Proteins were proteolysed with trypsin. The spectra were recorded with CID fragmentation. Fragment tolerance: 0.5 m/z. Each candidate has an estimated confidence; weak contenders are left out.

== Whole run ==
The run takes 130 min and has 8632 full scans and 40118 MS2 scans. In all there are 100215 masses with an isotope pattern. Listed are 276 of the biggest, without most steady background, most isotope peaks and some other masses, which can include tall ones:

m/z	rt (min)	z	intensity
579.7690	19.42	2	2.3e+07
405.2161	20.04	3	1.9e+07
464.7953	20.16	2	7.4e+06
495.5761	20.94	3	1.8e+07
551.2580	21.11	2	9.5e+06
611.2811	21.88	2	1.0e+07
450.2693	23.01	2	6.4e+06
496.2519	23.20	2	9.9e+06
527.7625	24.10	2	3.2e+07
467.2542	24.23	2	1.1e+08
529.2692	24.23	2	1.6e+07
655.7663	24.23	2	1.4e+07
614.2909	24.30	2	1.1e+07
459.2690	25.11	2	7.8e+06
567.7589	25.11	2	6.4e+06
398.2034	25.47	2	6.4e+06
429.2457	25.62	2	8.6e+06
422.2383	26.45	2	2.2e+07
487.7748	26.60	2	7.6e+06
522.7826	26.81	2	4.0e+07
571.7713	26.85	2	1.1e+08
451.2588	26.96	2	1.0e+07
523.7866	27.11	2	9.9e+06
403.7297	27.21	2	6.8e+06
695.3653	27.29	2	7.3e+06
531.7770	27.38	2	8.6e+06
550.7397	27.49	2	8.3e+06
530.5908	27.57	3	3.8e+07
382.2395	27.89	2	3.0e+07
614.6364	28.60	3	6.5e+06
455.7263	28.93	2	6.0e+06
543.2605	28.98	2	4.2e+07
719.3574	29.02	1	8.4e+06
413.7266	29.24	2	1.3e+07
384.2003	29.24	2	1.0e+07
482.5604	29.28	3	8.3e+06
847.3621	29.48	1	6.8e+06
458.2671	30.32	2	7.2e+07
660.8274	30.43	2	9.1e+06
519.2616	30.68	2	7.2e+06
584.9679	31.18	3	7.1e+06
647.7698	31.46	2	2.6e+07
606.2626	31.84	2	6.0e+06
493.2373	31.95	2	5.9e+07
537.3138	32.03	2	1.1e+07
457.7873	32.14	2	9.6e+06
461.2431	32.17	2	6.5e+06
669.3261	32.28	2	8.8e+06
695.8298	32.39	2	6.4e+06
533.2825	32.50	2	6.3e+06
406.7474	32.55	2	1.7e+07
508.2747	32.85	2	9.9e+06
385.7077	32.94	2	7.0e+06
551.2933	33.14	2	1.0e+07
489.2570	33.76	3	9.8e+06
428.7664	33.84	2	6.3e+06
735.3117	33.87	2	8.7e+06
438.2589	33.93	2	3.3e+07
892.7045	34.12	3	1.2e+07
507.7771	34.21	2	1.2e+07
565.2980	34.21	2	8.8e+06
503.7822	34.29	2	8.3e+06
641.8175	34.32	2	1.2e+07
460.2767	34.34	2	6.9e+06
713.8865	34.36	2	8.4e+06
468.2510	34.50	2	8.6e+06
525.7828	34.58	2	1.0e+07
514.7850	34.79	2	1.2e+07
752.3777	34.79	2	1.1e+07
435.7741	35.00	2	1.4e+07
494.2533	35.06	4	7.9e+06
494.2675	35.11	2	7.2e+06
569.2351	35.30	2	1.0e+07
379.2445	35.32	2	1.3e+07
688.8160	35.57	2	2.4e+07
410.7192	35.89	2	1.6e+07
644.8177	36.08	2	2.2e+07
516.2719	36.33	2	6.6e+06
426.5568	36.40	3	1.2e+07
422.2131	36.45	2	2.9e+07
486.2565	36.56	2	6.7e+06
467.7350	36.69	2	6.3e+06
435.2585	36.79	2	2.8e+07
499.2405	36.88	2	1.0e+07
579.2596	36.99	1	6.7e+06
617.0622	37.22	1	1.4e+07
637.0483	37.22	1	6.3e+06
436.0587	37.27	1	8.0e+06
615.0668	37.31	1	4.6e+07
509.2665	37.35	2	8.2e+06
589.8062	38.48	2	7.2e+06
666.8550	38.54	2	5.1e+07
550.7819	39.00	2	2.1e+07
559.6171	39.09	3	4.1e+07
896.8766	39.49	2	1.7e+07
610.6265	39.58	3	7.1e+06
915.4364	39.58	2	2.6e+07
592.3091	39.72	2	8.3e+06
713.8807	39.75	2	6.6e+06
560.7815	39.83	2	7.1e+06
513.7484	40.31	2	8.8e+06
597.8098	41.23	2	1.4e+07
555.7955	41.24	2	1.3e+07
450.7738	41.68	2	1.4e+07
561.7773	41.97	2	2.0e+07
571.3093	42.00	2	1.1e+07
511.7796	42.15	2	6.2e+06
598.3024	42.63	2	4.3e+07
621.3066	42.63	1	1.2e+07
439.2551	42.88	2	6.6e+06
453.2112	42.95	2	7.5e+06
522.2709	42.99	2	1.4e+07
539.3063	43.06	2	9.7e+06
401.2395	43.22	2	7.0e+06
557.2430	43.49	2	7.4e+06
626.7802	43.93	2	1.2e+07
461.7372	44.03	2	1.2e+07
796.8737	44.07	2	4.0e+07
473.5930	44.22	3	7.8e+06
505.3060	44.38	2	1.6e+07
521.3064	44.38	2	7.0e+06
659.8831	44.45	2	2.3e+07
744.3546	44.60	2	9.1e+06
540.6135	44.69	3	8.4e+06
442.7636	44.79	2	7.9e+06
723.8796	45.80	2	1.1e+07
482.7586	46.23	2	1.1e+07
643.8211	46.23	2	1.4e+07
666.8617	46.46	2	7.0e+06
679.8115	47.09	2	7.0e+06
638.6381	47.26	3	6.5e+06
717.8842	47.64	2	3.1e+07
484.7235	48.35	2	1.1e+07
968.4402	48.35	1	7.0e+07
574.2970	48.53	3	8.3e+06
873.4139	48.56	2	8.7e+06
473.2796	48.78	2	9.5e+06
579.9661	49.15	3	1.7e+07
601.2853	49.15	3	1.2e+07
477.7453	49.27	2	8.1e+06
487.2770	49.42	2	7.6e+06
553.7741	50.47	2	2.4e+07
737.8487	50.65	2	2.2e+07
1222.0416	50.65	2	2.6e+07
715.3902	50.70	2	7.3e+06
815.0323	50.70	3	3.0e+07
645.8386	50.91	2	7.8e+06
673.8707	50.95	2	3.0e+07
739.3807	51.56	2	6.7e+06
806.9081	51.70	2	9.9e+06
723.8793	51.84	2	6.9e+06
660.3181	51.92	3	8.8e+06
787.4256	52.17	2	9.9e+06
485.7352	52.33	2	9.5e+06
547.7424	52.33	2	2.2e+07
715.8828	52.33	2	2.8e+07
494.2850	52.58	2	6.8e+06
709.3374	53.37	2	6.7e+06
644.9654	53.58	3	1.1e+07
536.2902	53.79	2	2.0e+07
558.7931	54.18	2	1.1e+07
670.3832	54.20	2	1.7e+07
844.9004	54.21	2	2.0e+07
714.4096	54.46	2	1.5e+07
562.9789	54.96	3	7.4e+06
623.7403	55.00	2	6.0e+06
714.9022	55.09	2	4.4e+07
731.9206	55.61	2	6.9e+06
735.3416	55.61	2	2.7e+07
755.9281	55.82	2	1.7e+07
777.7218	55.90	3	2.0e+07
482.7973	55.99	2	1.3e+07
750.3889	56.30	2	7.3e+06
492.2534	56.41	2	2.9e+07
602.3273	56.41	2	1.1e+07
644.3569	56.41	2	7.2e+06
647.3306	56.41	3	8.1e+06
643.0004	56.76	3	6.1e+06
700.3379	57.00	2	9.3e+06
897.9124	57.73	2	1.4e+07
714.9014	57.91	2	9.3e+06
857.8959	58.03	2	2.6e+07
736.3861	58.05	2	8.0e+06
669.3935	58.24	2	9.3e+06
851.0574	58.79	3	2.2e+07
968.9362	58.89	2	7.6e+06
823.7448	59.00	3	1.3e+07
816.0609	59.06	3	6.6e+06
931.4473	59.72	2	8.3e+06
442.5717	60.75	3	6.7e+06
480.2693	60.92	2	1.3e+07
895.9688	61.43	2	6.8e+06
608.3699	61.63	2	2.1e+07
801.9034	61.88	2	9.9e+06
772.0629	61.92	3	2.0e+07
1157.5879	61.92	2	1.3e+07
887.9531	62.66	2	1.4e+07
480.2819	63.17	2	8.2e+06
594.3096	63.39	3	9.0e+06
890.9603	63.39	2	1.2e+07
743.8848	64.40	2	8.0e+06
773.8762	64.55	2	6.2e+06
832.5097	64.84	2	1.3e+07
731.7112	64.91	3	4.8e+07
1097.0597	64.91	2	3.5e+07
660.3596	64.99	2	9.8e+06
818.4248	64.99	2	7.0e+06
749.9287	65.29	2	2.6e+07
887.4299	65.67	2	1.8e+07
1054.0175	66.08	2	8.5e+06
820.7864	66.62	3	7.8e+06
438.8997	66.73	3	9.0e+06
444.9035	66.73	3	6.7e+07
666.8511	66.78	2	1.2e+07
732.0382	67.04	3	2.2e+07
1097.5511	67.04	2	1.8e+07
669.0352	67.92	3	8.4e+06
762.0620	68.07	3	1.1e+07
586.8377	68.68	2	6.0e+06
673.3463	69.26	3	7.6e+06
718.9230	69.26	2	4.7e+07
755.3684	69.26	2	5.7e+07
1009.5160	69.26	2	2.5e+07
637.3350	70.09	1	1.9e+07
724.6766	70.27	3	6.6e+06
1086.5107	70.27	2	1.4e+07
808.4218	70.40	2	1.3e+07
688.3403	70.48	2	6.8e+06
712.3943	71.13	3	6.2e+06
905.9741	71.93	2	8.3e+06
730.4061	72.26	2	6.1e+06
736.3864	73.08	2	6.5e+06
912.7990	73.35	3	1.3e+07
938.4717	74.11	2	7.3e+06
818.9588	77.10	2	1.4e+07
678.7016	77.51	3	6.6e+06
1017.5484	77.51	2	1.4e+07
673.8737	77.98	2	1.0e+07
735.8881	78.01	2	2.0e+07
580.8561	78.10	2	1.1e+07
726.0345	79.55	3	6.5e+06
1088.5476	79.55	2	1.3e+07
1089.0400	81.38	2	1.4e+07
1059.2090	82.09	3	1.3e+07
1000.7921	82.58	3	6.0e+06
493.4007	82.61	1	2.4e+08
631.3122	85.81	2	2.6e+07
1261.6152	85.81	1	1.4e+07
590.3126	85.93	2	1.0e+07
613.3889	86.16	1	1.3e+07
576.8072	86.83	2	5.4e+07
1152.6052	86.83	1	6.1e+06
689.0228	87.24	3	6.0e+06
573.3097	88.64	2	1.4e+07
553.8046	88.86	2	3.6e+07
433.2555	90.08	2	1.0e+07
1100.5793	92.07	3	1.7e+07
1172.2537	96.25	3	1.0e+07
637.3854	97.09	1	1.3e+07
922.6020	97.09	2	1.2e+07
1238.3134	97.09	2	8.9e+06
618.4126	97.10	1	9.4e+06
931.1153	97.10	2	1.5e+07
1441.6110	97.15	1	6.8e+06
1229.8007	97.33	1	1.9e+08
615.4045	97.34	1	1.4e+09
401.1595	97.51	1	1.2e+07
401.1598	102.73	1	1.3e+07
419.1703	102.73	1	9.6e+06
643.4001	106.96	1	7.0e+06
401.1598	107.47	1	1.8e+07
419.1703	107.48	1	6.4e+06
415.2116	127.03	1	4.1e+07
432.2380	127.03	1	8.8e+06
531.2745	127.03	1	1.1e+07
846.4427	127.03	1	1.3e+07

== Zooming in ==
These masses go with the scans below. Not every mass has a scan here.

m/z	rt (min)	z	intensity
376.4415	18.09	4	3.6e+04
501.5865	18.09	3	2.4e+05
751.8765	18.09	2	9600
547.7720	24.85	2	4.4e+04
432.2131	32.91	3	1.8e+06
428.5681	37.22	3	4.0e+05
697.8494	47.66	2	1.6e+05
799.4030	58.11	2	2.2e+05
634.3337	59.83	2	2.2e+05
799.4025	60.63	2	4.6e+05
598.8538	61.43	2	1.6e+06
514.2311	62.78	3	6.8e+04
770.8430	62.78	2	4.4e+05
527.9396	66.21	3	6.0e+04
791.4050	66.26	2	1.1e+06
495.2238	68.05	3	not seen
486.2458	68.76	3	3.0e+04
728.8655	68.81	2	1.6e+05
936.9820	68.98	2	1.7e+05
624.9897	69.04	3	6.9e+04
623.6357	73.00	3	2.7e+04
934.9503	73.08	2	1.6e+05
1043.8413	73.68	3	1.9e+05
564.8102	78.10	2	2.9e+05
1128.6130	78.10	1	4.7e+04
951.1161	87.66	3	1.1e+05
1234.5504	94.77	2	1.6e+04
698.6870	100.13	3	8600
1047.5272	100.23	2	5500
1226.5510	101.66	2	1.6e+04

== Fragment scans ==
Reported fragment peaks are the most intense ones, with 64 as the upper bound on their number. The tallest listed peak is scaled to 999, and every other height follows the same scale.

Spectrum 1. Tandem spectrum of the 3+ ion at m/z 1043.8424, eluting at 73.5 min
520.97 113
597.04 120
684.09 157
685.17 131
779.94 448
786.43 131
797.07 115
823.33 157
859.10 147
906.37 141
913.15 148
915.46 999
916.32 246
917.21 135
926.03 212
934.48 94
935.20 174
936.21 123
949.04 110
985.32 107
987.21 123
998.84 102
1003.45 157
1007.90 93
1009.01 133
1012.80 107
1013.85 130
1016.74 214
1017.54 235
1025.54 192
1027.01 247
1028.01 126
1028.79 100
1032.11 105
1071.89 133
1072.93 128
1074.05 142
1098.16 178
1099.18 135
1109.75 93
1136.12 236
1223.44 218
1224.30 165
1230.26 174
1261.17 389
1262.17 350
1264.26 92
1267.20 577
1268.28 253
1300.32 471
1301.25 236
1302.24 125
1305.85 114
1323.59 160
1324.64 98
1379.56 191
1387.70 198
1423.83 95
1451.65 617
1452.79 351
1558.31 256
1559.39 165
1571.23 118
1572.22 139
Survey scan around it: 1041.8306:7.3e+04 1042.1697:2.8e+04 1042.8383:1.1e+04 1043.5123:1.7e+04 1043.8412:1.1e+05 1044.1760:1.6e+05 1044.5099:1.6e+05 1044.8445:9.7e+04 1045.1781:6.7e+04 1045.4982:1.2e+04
Annotated peaks:
m/z 520.97: y5
m/z 684.09: y6 +Y
m/z 797.07: y7 +L
m/z 1098.16: y9 +DW
m/z 1261.17: y10 +Y
m/z 1558.31: y13 +PTV
m/z 823.33: y14^2+ +S
m/z 915.46: y16^2+ +PS
m/z 1071.89: y19^2+ +PSE
m/z 1136.12: y20^2+ +K
m/z 1267.20: y22^2+ +FD
m/z 1323.59: y23^2+ +I
m/z 1387.70: y24^2+ +Q
m/z 949.04: y25^3+ +A
m/z 1451.65: y26^2+ +G
m/z 597.04: b6
m/z 859.10: b8 +FD
m/z 987.21: b9 +K
m/z 1300.32: b12 +PSE
m/z 786.43: b15^2+ +PSS
m/z 935.20: b18^2+ +PTV
m/z 1016.74: b19^2+ +Y
m/z 1074.05: b20^2+ +D
m/z 1223.44: b22^2+ +WL
m/z 779.94: y13^2+ or y7-17
m/z 1099.18: y9 isotope
m/z 1262.17: y10 isotope
m/z 1301.25: b12 isotope
m/z 1559.39: y13 isotope
Rank 1: NIGAQIFDKPSEPSSPTVYDWLYSGETK
Conf.: near certain, 99%
Close rivals: none found

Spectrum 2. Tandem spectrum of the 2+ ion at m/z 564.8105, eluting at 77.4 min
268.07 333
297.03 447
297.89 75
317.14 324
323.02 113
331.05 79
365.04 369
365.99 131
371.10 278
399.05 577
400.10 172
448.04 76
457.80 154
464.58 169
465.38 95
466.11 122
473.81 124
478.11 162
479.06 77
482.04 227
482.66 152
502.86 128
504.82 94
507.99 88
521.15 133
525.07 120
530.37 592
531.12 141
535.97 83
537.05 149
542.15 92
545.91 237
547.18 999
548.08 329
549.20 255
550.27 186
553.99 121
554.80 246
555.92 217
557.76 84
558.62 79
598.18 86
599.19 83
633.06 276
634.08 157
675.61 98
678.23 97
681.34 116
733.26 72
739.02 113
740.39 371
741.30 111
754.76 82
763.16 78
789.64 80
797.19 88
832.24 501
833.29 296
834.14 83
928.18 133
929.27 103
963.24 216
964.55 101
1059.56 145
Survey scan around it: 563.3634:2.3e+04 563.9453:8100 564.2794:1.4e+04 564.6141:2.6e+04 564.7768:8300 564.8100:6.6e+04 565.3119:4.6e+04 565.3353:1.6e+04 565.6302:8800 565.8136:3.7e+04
Annotated peaks:
m/z 297.03: y2 +MF
m/z 928.18: y9
m/z 466.11: b5
m/z 832.24: b9
m/z 963.24: b10 +M
m/z 448.04: b5-18
m/z 547.18: b6-18
m/z 548.08: b6-18 isotope
m/z 833.29: b9 isotope
Rank 1: TVPPAVPGIMF
Conf.: near certain, 98%
Close rivals: none found

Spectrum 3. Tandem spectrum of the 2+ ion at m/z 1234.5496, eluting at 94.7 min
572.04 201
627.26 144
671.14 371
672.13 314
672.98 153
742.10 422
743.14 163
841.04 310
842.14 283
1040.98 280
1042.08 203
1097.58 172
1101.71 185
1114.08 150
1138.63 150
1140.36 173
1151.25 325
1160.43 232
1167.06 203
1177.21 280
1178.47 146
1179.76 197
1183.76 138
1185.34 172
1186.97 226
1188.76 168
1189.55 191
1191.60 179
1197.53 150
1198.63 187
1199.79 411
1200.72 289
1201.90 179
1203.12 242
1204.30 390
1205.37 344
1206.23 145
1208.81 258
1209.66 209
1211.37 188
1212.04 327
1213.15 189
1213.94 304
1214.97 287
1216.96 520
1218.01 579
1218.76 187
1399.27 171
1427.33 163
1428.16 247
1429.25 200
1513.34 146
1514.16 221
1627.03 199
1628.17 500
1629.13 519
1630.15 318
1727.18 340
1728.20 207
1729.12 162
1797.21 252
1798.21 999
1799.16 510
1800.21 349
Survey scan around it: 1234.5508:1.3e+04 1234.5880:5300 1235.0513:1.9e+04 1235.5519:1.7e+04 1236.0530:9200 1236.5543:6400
Annotated peaks: none made
Rank 1: unassigned

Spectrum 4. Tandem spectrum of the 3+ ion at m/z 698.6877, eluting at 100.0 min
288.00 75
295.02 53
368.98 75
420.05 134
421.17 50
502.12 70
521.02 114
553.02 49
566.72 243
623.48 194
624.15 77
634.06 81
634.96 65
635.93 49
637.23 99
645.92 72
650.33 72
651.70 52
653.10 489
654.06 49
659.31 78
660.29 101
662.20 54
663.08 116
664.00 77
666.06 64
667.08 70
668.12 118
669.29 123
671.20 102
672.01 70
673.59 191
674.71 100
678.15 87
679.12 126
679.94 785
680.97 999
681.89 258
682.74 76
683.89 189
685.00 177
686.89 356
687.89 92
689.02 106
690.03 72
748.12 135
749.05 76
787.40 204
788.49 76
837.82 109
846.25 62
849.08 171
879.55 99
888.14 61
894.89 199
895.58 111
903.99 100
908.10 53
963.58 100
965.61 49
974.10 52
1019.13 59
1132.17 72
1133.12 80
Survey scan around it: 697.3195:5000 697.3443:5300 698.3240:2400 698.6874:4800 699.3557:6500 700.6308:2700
Annotated peaks:
m/z 420.05: y4
m/z 521.02: y5 +T
m/z 634.06: y6 +L
m/z 748.12: y7 +N
m/z 849.08: y8 +T
m/z 668.12: y12^2+
m/z 903.99: y17^2+
m/z 288.00: b2 +TW
m/z 502.12: b4 +VD
m/z 888.14: b8
m/z 1019.13: b9 +M
m/z 1132.17: b10 +I
m/z 566.72: b10^2+
m/z 623.48: b11^2+ +L
m/z 673.59: b12^2+ +T
m/z 787.40: b14^2+ +NL
m/z 837.82: b15^2+ +T
m/z 894.89: y17-18^2+
m/z 368.98: b3-18
m/z 421.17: y4 isotope
m/z 749.05: y7 isotope
Rank 1: TWVDSLGEMILTNLTTGDK
Conf.: near certain, 99%
Close rivals: none found

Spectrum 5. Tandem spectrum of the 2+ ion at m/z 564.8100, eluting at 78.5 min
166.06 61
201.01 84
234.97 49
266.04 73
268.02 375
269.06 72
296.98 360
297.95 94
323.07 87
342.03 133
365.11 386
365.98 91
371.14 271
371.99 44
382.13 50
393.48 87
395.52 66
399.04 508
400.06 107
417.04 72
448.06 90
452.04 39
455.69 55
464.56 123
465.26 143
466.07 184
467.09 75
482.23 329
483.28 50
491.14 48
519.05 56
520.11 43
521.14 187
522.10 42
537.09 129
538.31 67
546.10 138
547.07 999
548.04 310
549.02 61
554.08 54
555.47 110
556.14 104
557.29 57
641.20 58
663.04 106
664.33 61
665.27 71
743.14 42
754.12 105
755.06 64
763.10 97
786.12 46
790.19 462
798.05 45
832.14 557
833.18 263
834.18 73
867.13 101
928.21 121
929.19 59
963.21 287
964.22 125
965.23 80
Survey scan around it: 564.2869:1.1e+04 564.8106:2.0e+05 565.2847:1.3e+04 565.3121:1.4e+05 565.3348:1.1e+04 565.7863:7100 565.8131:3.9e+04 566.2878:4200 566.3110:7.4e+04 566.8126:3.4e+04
The same precursor as scan 2. The peaks in common include scan 2's b5, b9, b10, y2 and y9.
Annotated peaks:
m/z 296.98: y2 +MF
m/z 663.04: y6
m/z 928.21: y9 +PPA
m/z 201.01: b2 +TV
m/z 466.07: b5 +PPA
m/z 832.14: b9
m/z 963.21: b10 +M
m/z 448.06: b5-18
m/z 547.07: b6-18
m/z 537.09: a6
m/z 555.47: prec-18^2+
m/z 548.04: b6-18 isotope
m/z 833.18: b9 isotope
m/z 929.19: y9 isotope
m/z 964.22: b10 isotope
Rank 1: TVPPAVPGIMF
Conf.: near certain, 99%
Close rivals: none found

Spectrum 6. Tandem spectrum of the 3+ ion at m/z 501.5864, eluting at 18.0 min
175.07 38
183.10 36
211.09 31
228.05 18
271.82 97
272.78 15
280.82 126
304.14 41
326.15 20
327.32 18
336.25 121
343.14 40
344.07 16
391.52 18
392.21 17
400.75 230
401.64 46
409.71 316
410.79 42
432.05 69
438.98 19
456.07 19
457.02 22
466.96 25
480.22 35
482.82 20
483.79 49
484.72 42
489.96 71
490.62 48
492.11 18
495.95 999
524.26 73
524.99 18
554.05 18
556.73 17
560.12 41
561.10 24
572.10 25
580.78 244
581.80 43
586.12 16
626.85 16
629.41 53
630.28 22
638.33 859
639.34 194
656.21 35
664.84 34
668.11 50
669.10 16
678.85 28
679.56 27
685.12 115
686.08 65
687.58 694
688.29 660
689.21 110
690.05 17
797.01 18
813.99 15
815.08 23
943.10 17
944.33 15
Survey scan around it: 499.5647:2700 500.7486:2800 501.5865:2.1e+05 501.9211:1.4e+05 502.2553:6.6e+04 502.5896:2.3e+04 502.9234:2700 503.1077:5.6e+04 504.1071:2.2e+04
Annotated peaks:
m/z 175.07: y1 +R
m/z 304.14: y2 +E
m/z 432.05: y3 +K
m/z 560.12: y4 +Q
m/z 280.82: y4^2+
m/z 409.71: y6^2+ +EE
m/z 524.26: y8^2+ +ND
m/z 580.78: y9^2+ +I
m/z 638.33: y10^2+ +D
m/z 687.58: y11^2+ +V
m/z 685.12: b6
m/z 664.84: b11^2+
m/z 400.75: y6-18^2+ or b10^3+
m/z 686.08: b6 isotope
Rank 1: KVDINDEEQKER
Conf.: near certain, 99%
Close rivals: none found

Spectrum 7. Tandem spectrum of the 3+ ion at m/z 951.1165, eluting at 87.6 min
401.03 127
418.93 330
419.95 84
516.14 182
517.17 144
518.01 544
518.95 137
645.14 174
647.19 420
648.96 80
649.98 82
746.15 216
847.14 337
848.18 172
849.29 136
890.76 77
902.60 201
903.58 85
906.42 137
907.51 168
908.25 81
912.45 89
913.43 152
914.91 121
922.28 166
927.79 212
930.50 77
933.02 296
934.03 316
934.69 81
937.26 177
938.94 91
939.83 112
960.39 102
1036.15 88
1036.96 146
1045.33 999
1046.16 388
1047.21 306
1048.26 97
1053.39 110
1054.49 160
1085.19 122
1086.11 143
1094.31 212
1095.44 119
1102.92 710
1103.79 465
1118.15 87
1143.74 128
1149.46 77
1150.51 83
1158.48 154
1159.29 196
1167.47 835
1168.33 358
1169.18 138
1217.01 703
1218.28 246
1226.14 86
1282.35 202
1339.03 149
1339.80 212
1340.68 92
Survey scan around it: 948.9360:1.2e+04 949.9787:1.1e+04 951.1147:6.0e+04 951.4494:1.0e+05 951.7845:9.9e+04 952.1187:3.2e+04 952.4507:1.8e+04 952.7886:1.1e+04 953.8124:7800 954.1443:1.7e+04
Annotated peaks:
m/z 401.03: y3 +IIR
m/z 516.14: y4 +D
m/z 645.14: y5 +E
m/z 746.15: y6 +T
m/z 847.14: y7 +T
m/z 960.39: y8 +L
m/z 939.83: y16^2+
m/z 1045.33: y18^2+ +PN
m/z 1102.92: y19^2+ +D
m/z 1167.47: y20^2+ +E
m/z 1217.01: y21^2+ +V
m/z 418.93: b4
m/z 518.01: b5 +V
m/z 647.19: b6 +E
m/z 902.60: b16^2+
m/z 1053.39: b19^2+ +SLT
m/z 1226.14: b22^2+ +TED
m/z 1339.03: b24^2+ +II
m/z 1158.48: y20-18^2+
m/z 937.26: b17-18^2+
m/z 1282.35: b23^2+ or y22^2+
m/z 419.95: b4 isotope
m/z 518.95: b5 isotope
m/z 848.18: y7 isotope
Rank 1: [Acetyl]-ASSMVEDPNFQEDQLASLTTEDIIR
Conf.: near certain, 99%
Close rivals: none found

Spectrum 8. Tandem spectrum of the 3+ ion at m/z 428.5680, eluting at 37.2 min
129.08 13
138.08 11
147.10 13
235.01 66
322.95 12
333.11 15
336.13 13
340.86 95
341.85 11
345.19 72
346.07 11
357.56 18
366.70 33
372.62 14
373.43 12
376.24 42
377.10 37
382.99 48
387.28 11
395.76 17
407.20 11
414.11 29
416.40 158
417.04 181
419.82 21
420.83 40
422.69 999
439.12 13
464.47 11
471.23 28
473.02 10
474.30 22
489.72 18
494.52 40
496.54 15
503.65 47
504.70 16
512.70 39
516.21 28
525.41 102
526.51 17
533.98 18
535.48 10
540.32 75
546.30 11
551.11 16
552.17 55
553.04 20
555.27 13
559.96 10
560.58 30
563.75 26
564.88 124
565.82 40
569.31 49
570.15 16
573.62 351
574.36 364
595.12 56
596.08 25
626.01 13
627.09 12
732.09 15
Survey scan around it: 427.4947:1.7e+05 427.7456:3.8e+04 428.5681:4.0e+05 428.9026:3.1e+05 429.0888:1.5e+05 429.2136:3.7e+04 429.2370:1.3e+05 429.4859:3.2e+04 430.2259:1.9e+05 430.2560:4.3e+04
Annotated peaks:
m/z 595.12: y5
m/z 366.70: y6^2+ +H
m/z 525.41: y9^2+ +GFI
m/z 573.62: y10^2+ +P
m/z 235.01: b2 +HP
m/z 552.17: b5 +GFI
m/z 345.19: b6^2+ +H
m/z 512.70: b9^2+ +TSF
m/z 569.31: b10^2+ +L
m/z 564.88: y10-18^2+
m/z 422.69: prec-18^3+
m/z 553.04: b5 isotope
m/z 596.08: y5 isotope
Rank 1: HPGFIHTSFLK
Conf.: near certain, 98%
Close rivals: none found

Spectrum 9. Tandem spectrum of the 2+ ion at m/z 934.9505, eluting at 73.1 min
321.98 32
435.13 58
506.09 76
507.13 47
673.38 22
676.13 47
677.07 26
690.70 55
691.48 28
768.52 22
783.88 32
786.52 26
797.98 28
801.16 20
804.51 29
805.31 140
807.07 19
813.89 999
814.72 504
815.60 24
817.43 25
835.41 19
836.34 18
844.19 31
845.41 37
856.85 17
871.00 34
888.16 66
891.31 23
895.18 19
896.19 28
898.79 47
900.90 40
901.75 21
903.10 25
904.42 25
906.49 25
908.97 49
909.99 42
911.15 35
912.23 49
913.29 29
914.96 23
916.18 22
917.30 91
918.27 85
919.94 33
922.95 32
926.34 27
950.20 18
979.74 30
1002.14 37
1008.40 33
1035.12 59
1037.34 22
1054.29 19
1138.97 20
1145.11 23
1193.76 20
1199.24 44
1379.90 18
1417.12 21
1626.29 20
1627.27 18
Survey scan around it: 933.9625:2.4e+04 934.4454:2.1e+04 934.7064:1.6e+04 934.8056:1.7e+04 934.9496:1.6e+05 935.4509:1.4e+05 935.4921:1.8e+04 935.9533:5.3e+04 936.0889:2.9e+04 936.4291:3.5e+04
Annotated peaks:
m/z 435.13: y3 +LFR
m/z 506.09: y4 +A
m/z 676.13: y6 +GL
m/z 805.31: y7 +E
m/z 813.89: y14^2+
m/z 917.30: y8-17 or b8-18
m/z 677.07: y6 isotope
Rank 1: EIPDDTYTEEGLALFR
Conf.: very likely, 90%
Close rivals: none found

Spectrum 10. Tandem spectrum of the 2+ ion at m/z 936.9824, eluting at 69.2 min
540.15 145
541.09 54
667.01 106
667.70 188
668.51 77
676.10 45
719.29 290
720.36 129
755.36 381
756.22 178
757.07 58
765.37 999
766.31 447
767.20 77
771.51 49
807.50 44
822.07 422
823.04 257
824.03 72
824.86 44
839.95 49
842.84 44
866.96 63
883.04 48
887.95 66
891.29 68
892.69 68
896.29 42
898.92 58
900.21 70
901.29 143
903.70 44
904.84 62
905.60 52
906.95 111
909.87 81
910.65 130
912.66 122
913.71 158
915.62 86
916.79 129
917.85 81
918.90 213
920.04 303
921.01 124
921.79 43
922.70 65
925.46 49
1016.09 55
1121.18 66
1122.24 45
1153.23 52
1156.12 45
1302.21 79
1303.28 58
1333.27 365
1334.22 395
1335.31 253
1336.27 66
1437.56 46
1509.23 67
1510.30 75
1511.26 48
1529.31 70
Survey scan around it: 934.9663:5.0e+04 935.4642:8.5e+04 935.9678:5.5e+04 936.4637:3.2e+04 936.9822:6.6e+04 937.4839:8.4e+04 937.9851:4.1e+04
Annotated peaks:
m/z 676.10: y6
m/z 1121.18: y10
m/z 1333.27: y12 +PD
m/z 667.01: y12^2+
m/z 765.37: y14^2+ +PV
m/z 822.07: y15^2+ +L
m/z 540.15: b5
m/z 541.09: b5 isotope
m/z 1122.24: y10 isotope
Rank 1: TELPVPDNALFC[Carbamidomethyl]GALQK
Conf.: very likely, 90%
Close rivals: none found

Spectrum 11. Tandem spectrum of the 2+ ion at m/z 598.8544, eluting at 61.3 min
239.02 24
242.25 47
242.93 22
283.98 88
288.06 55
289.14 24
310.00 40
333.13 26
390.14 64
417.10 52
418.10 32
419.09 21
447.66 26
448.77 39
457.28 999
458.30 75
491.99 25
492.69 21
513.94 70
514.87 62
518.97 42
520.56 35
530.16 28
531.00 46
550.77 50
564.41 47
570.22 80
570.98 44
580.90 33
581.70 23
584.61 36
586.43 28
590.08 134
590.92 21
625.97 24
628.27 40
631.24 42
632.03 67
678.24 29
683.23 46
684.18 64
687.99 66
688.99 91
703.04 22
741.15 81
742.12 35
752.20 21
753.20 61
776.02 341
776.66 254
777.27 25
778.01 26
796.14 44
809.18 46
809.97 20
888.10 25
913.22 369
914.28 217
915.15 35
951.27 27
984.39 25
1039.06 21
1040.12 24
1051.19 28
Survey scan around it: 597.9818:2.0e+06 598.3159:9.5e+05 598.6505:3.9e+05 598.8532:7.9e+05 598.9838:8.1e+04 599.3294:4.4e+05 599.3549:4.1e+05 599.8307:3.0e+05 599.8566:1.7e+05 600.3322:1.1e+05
Annotated peaks:
m/z 333.13: y3 +SAR
m/z 390.14: y4 +G
m/z 518.97: y5 +E
m/z 590.08: y6 +A
m/z 913.22: y9 +PLL
m/z 457.28: y9^2+
m/z 570.22: y11^2+ +LI
m/z 283.98: b3 +GLI
m/z 678.24: b7
m/z 951.27: b10 +EGS
m/z 590.92: y6 isotope
m/z 914.28: y9 isotope
Rank 1: GLIPLLAEGSAR
Conf.: near certain, 99%
Close rivals: none found

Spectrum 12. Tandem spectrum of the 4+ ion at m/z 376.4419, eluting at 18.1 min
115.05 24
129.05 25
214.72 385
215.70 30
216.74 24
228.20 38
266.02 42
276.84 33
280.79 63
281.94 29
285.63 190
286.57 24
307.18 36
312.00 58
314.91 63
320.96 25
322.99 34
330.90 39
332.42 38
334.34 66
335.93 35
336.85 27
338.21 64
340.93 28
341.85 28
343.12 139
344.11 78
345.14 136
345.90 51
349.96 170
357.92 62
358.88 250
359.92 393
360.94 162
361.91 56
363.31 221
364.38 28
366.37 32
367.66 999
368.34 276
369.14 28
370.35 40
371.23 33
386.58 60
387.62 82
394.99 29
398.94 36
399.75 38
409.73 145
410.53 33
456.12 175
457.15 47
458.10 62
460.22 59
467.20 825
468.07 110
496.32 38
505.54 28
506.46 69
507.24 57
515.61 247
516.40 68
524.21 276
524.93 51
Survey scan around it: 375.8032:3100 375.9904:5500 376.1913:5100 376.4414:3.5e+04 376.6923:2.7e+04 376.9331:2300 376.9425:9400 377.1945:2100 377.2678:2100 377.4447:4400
Annotated peaks:
m/z 345.14: y5^2+
m/z 409.73: y6^2+ +E
m/z 467.20: y7^2+ +D
m/z 524.21: y8^2+ +N
m/z 349.96: y8^3+
m/z 387.62: y9^3+ +I
m/z 228.20: b2 +KV
m/z 456.12: b4 +DI
m/z 285.63: b5^2+ +N
m/z 343.12: b3 or b6^2+
m/z 457.15: b4 isotope
Rank 1: KVDINDEEQKER
Conf.: near certain, 99%
Close rivals: none found

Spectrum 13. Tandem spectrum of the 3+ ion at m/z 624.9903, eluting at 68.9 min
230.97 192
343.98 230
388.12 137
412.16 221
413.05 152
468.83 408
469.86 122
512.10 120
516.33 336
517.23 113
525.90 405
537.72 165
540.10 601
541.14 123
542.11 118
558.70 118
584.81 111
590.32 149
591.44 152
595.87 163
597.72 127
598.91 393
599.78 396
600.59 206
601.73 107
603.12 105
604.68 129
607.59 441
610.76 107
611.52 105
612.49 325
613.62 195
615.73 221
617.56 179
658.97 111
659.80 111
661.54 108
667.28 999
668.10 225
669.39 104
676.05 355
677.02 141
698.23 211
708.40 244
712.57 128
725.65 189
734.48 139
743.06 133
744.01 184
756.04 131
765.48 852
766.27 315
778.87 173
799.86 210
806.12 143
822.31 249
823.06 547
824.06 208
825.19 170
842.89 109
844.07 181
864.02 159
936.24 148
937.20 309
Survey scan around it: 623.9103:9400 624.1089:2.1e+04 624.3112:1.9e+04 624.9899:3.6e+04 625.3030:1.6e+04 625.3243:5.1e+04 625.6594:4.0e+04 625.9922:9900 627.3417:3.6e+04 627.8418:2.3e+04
The same neutral mass as scan 10, in a different charge state and at about the same time. Recurring here: scan 10's b5, y6, y12^2+ and y14^2+.
Annotated peaks:
m/z 388.12: y3 +LQK
m/z 516.33: y5 +GA
m/z 676.05: y6 +C[Carbamidomethyl]
m/z 823.06: y7 +F
m/z 412.16: y7^2+
m/z 936.24: y8 +L
m/z 667.28: y12^2+
m/z 765.48: y14^2+ +PV
m/z 230.97: b2 +TE
m/z 343.98: b3 +L
m/z 540.10: b5 +PV
m/z 937.20: b9
m/z 525.90: b10^2+ +L
m/z 599.78: b11^2+ +F
m/z 743.06: b14^2+ +C[Carbamidomethyl]GA
m/z 799.86: b15^2+ +L
m/z 864.02: b16^2+ +Q
m/z 468.83: y8^2+ or b9^2+
m/z 517.23: y5 isotope
m/z 541.14: b5 isotope
m/z 677.02: y6 isotope
m/z 824.06: y7 isotope
Rank 1: TELPVPDNALFC[Carbamidomethyl]GALQK
Conf.: near certain, 99%
Close rivals: none found

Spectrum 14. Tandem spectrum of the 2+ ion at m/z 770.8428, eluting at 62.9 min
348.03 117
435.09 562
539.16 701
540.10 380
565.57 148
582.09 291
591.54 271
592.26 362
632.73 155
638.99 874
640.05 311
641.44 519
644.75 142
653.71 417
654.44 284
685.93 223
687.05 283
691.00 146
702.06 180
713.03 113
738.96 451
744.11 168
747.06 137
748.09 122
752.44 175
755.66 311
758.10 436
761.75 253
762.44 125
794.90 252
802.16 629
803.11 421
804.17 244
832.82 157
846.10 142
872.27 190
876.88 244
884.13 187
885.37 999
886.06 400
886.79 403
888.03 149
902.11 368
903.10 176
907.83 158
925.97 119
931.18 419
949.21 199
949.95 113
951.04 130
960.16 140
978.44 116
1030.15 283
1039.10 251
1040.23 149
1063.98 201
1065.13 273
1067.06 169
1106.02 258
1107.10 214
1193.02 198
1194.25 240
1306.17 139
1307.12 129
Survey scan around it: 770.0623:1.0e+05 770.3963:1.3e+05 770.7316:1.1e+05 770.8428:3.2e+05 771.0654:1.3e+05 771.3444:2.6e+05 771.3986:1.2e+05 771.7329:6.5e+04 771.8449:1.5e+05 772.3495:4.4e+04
Annotated peaks:
m/z 435.09: y3 +C[Carbamidomethyl]QK
m/z 582.09: y4 +F
m/z 638.99: y5 +G
m/z 802.16: y6 +Y
m/z 949.21: y7 +F
m/z 1306.17: y10 +LED
m/z 653.71: y10^2+
m/z 348.03: b3 +AYL
m/z 592.26: b5 +ED
m/z 738.96: b6 +F
m/z 902.11: b7 +Y
m/z 884.13: b7-18
m/z 761.75: prec-18^2+
m/z 640.05: y5 isotope
m/z 803.11: y6 isotope
m/z 903.10: b7 isotope
m/z 1307.12: y10 isotope
Rank 1: AYLEDFYGFC[Carbamidomethyl]QK
Conf.: near certain, 99%
Close rivals: none found

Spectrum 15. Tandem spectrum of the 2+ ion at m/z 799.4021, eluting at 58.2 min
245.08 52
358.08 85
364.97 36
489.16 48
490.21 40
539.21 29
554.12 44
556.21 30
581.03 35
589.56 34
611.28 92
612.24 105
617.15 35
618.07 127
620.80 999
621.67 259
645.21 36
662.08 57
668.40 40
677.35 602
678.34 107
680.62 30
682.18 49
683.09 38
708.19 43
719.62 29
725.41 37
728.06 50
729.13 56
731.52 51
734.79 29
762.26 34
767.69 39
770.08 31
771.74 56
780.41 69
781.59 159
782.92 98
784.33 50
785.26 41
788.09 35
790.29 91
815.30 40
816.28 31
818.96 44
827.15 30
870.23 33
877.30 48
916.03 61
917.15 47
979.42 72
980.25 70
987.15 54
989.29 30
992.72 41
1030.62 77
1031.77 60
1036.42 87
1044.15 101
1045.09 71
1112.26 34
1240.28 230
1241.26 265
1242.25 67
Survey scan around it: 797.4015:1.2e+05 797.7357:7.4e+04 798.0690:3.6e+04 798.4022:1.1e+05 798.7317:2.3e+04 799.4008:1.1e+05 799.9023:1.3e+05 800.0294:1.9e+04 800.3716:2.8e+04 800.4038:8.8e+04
Annotated peaks:
m/z 364.97: y3 +AM[Oxidation]K
m/z 581.03: y5 +SE
m/z 728.06: y6 +F
m/z 916.03: y8 +TS
m/z 987.15: y9 +A
m/z 1044.15: y10 +G
m/z 1240.28: y12 +PV
m/z 620.80: y12^2+
m/z 677.35: y13^2+ +L
m/z 358.08: b3 +MIL
m/z 554.12: b5 +PV
m/z 611.28: b6 +G
m/z 682.18: b7 +A
m/z 870.23: b9 +TS
m/z 989.29: a10
m/z 790.29: prec-18^2+
m/z 1045.09: y10 isotope
Rank 1: MILPVGATSFSEAM[Oxidation]K
Conf.: near certain, 99%
Close rivals: none found

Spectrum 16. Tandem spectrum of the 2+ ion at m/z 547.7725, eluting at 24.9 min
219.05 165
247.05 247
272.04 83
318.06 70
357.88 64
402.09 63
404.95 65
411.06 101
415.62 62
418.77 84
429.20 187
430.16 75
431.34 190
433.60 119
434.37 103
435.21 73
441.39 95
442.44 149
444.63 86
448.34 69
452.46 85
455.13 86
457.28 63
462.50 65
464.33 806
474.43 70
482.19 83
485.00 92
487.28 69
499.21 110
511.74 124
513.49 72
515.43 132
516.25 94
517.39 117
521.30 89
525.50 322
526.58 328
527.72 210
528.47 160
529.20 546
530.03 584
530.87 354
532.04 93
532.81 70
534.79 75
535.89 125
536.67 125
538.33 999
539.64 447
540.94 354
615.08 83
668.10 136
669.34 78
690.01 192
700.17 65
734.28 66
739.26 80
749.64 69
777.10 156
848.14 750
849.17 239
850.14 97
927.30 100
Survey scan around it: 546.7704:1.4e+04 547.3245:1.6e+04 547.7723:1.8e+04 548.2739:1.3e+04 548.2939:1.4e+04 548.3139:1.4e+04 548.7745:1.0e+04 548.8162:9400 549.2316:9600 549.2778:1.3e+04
Annotated peaks:
m/z 690.01: y6
m/z 777.10: y7 +S
m/z 848.14: y8 +A
m/z 247.05: b2 +FV
m/z 318.06: b3 +A
m/z 404.95: b4 +S
m/z 219.05: a2
m/z 538.33: prec-18^2+
m/z 539.64: prec-17^2+
m/z 849.17: y8 isotope
Rank 1: FVASPETDTK
Conf.: toss-up, 45%
Close rivals: none found

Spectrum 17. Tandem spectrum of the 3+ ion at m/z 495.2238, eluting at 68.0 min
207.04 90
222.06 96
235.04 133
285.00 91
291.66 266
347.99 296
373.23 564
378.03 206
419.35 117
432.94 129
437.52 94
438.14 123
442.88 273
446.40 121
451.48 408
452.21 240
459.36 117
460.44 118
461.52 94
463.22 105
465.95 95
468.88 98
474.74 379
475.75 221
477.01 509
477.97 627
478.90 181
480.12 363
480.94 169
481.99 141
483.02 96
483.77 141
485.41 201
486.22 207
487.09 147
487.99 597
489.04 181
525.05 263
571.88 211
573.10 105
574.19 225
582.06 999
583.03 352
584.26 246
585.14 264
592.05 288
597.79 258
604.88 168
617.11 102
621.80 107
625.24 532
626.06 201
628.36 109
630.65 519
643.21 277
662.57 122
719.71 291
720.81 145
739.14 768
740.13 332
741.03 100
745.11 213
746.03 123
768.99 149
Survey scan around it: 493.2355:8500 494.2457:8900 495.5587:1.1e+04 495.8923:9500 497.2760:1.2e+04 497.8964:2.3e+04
Against scan 14, this peptide measures about 57.02 Da lighter. The peaks in common include that scan's b3, b5 and b6. Shifted by that mass, divided by the ion's charge: that scan's y3 to 378.03, y4 to 525.05, y5 to 582.06, y6 to 745.11, y10^2+ to 625.24.
Annotated peaks:
m/z 378.03: y3 +CQK
m/z 525.05: y4 +F
m/z 582.06: y5 +G
m/z 745.11: y6 +Y
m/z 373.23: y6^2+
m/z 625.24: y10^2+
m/z 347.99: b3 +AYL
m/z 477.01: b4 +E
m/z 592.05: b5 +D
m/z 739.14: b6 +F
m/z 451.48: b7^2+ +Y
m/z 480.12: b8^2+ +G
m/z 583.03: y5 isotope
m/z 740.13: b6 isotope
m/z 746.03: y6 isotope
Rank 1: AYLEDFYGFCQK
Conf.: near certain, 99%
Close rivals: none found

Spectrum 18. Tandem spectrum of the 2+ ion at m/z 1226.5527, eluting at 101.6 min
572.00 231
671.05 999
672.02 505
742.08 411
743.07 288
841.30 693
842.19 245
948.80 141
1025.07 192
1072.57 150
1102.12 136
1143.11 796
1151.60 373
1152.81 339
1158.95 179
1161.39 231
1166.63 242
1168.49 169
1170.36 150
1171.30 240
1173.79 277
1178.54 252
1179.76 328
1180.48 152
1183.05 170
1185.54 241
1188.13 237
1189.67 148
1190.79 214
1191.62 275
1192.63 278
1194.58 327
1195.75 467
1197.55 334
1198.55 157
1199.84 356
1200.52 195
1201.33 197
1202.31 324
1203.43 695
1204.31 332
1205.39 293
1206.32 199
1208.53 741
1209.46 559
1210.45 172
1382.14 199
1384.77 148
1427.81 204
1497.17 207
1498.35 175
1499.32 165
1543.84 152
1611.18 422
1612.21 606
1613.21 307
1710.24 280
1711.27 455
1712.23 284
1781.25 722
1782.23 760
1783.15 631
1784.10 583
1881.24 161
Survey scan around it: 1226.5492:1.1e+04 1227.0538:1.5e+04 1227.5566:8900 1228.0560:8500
Annotated peaks:
m/z 1025.07: y8
m/z 1382.14: y11 +PFI
m/z 1497.17: y12 +D
m/z 1611.18: y13 +N
m/z 572.00: b5
m/z 671.05: b6 +V
m/z 742.08: b7 +A
m/z 841.30: b8 +V
m/z 672.02: b6 isotope
m/z 842.19: b8 isotope
m/z 1498.35: y12 isotope
Rank 1: DDVELVAVNDPFITTDYMTYM
Conf.: long shot, 25%
Close rivals: none found

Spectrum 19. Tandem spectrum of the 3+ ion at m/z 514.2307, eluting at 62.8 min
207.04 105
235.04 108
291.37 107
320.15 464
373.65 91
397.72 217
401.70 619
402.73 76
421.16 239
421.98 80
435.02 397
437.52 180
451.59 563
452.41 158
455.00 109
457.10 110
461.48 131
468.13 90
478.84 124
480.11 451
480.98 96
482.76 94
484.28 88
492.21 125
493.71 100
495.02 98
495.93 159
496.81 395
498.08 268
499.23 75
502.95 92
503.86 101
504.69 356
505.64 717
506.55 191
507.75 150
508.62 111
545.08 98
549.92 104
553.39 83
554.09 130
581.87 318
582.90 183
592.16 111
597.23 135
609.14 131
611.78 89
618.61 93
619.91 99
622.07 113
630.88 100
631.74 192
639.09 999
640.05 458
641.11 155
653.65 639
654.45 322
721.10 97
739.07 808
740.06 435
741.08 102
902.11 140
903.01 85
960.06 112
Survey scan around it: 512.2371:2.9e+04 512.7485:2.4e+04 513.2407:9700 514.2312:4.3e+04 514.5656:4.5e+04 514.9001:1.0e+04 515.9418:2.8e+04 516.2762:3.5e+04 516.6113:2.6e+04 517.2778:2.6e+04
Same neutral mass as scan 14, in a different charge state and at about the same time. Shared peaks include scan 14's b5, b6, b7, y3, y4, y5 and y10^2+.
Annotated peaks:
m/z 435.02: y3 +C[Carbamidomethyl]QK
m/z 581.87: y4 +F
m/z 639.09: y5 +G
m/z 401.70: y6^2+ +Y
m/z 597.23: y9^2+ +EDF
m/z 653.65: y10^2+ +L
m/z 235.04: b2 +AY
m/z 592.16: b5 +LED
m/z 739.07: b6 +F
m/z 902.11: b7 +Y
m/z 451.59: b7^2+
m/z 480.11: b8^2+ +G
m/z 622.07: y5-17
m/z 320.15: a3 or y5^2+
m/z 640.05: y5 isotope
m/z 740.06: b6 isotope
m/z 903.01: b7 isotope
Rank 1: AYLEDFYGFC[Carbamidomethyl]QK
Conf.: near certain, 99%
Close rivals: none found

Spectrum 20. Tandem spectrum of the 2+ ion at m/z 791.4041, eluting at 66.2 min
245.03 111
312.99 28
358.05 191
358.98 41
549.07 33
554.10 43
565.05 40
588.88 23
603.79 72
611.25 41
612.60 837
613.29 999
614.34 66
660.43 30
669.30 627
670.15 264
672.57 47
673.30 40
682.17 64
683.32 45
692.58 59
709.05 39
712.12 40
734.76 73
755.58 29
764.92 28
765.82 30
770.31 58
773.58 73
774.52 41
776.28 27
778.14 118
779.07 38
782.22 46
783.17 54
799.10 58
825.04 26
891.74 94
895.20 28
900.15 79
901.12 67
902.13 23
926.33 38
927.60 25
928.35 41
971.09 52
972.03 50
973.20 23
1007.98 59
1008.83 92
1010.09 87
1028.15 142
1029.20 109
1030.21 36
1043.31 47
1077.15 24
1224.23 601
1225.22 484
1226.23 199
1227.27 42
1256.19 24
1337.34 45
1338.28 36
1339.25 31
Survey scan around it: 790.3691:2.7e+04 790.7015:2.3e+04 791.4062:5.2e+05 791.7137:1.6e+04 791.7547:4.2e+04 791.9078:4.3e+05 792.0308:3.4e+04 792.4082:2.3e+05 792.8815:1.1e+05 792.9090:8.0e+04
Compared with scan 15, this peptide measures about 16.00 Da lighter. The peaks in common include scan 15's b3, b5, b6 and b7. Shifted by that mass: that scan's y5 to 565.05, y6 to 712.12, y8 to 900.15, y10 to 1028.15, y12 to 1224.23.
Annotated peaks:
m/z 565.05: y5
m/z 712.12: y6 +F
m/z 799.10: y7 +S
m/z 900.15: y8 +T
m/z 1028.15: y10 +GA
m/z 1224.23: y12 +PV
m/z 613.29: y12^2+
m/z 1337.34: y13 +L
m/z 669.30: y13^2+
m/z 245.03: b2 +MI
m/z 358.05: b3 +L
m/z 554.10: b5 +PV
m/z 611.25: b6 +G
m/z 682.17: b7 +A
m/z 783.17: b8 +T
m/z 1010.09: y10-18
m/z 358.98: b3 isotope
m/z 1029.20: y10 isotope
m/z 1225.22: y12 isotope
m/z 1338.28: y13 isotope
Rank 1: MILPVGATSFSEAMK
Conf.: near certain, 99%
Close rivals: none found

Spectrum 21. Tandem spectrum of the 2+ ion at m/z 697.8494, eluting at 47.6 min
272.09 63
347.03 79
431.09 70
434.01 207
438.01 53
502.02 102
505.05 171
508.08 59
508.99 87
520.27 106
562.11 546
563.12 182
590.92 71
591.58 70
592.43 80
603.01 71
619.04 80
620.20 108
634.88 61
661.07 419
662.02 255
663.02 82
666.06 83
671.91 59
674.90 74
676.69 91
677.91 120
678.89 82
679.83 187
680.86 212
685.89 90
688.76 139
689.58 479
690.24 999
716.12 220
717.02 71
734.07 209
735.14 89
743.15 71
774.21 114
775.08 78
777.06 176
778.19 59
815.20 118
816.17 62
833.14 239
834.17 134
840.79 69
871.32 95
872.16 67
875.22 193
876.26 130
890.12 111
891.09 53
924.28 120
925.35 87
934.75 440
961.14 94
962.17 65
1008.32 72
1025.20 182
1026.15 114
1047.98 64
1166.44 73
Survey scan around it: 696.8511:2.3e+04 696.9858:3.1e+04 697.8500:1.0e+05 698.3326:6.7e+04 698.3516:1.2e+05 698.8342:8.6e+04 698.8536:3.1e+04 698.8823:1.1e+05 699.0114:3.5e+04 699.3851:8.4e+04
Annotated peaks:
m/z 347.03: y3 +DGR
m/z 434.01: y4 +S
m/z 505.05: y5 +A
m/z 562.11: y6 +G
m/z 661.07: y7 +V
m/z 774.21: y8 +I
m/z 875.22: y9 +T
m/z 438.01: y9^2+
m/z 734.07: b7
m/z 833.14: b8 +V
m/z 890.12: b9 +G
m/z 502.02: b5-18
m/z 603.01: b6-18
m/z 716.12: b7-18
m/z 815.20: b8-18
m/z 688.76: prec-18^2+
m/z 689.58: prec-17^2+
m/z 563.12: y6 isotope
m/z 717.02: b7-18 isotope
m/z 735.14: b7 isotope
m/z 816.17: b8-18 isotope
m/z 834.17: b8 isotope
m/z 876.26: y9 isotope
m/z 891.09: b9 isotope
Rank 1: GGYEITIVGASDGR
Conf.: near certain, 99%
Close rivals: none found

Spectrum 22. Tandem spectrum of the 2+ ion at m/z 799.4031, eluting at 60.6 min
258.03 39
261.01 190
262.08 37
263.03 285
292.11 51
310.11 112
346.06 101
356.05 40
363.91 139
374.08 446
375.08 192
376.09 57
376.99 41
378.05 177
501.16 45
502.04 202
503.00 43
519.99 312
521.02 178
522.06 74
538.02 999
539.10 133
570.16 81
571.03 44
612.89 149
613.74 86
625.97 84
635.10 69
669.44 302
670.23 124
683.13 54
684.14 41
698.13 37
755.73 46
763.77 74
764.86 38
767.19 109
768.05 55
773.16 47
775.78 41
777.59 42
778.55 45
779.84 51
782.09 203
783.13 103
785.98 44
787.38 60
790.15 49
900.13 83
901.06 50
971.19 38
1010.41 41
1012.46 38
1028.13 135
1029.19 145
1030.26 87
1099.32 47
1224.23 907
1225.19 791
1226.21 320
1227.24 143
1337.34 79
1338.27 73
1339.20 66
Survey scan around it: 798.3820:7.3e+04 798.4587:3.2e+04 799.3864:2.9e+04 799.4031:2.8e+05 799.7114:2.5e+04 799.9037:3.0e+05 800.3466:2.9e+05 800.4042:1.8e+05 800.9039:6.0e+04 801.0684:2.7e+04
Annotated peaks:
m/z 900.13: y8
m/z 971.19: y9 +A
m/z 1028.13: y10 +G
m/z 1224.23: y12 +PV
m/z 612.89: y12^2+
m/z 1337.34: y13 +L
m/z 669.44: y13^2+
m/z 261.01: b2 +M[Oxidation]I
m/z 374.08: b3 +L
m/z 570.16: b5 +PV
m/z 698.13: b7 +GA
m/z 782.09: y7-17
m/z 1010.41: y10-18
m/z 356.05: b3-18
m/z 346.06: a3
m/z 783.13: y7-17 isotope
m/z 901.06: y8 isotope
m/z 1225.19: y12 isotope
m/z 1338.27: y13 isotope
Rank 1: M[Oxidation]ILPVGATSFSEAMK
Conf.: long shot, 30%
Close rivals: none found

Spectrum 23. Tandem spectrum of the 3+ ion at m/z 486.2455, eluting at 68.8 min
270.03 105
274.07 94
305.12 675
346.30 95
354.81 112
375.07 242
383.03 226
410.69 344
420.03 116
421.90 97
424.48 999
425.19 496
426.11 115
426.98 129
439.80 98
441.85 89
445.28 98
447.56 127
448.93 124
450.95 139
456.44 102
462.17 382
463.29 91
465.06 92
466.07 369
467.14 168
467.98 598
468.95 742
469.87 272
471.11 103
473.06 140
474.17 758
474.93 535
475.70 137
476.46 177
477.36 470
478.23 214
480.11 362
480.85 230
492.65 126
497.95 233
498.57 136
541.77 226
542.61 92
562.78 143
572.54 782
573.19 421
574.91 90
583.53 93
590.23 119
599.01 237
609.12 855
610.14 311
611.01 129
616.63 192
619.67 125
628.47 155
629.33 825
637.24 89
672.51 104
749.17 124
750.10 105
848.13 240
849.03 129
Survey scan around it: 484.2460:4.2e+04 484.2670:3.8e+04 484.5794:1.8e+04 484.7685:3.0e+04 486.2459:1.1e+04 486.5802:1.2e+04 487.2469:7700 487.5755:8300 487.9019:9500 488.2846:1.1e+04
Annotated peaks:
m/z 274.07: y2 +VR
m/z 462.17: y4 +ST
m/z 609.12: y5 +F
m/z 305.12: y5^2+
m/z 354.81: y6^2+ +V
m/z 383.03: y7^2+ +G
m/z 447.56: y8^2+ +E
m/z 619.67: y11^2+ +SWA
m/z 749.17: b7
m/z 848.13: b8 +V
m/z 424.48: b8^2+
m/z 541.77: b10^2+ +FS
m/z 375.07: y3 or b7^2+
m/z 480.11: prec-18^3+
m/z 463.29: y4 isotope
m/z 610.14: y5 isotope
m/z 849.03: b8 isotope
Rank 1: FASWAEGVFSTVR
Conf.: near certain, 99%
Close rivals: none found

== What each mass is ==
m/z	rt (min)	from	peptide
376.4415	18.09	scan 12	KVDINDEEQKER
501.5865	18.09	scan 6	KVDINDEEQKER
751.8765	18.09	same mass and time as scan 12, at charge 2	KVDINDEEQKER
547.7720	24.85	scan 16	FVASPETDTK (only a guess)
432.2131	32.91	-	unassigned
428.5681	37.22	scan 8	HPGFIHTSFLK
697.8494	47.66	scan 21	GGYEITIVGASDGR
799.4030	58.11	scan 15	MILPVGATSFSEAM[Oxidation]K
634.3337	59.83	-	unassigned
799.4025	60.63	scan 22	M[Oxidation]ILPVGATSFSEAMK (only a guess)
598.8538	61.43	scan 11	GLIPLLAEGSAR
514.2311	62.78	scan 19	AYLEDFYGFC[Carbamidomethyl]QK
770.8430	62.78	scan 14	AYLEDFYGFC[Carbamidomethyl]QK
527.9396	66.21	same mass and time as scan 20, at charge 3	MILPVGATSFSEAMK
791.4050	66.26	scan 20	MILPVGATSFSEAMK
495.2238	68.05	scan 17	AYLEDFYGFCQK
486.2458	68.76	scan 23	FASWAEGVFSTVR
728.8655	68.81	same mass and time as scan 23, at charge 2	FASWAEGVFSTVR
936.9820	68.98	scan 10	TELPVPDNALFC[Carbamidomethyl]GALQK
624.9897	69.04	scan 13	TELPVPDNALFC[Carbamidomethyl]GALQK
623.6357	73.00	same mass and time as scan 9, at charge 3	EIPDDTYTEEGLALFR
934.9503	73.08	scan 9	EIPDDTYTEEGLALFR
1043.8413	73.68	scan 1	NIGAQIFDKPSEPSSPTVYDWLYSGETK
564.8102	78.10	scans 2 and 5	TVPPAVPGIMF
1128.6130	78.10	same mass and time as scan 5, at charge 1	TVPPAVPGIMF
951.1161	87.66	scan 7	[Acetyl]-ASSMVEDPNFQEDQLASLTTEDIIR
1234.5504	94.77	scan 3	unassigned
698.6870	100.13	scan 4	TWVDSLGEMILTNLTTGDK
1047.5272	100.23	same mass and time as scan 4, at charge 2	TWVDSLGEMILTNLTTGDK
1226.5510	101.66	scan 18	DDVELVAVNDPFITTDYMTYM (only a guess)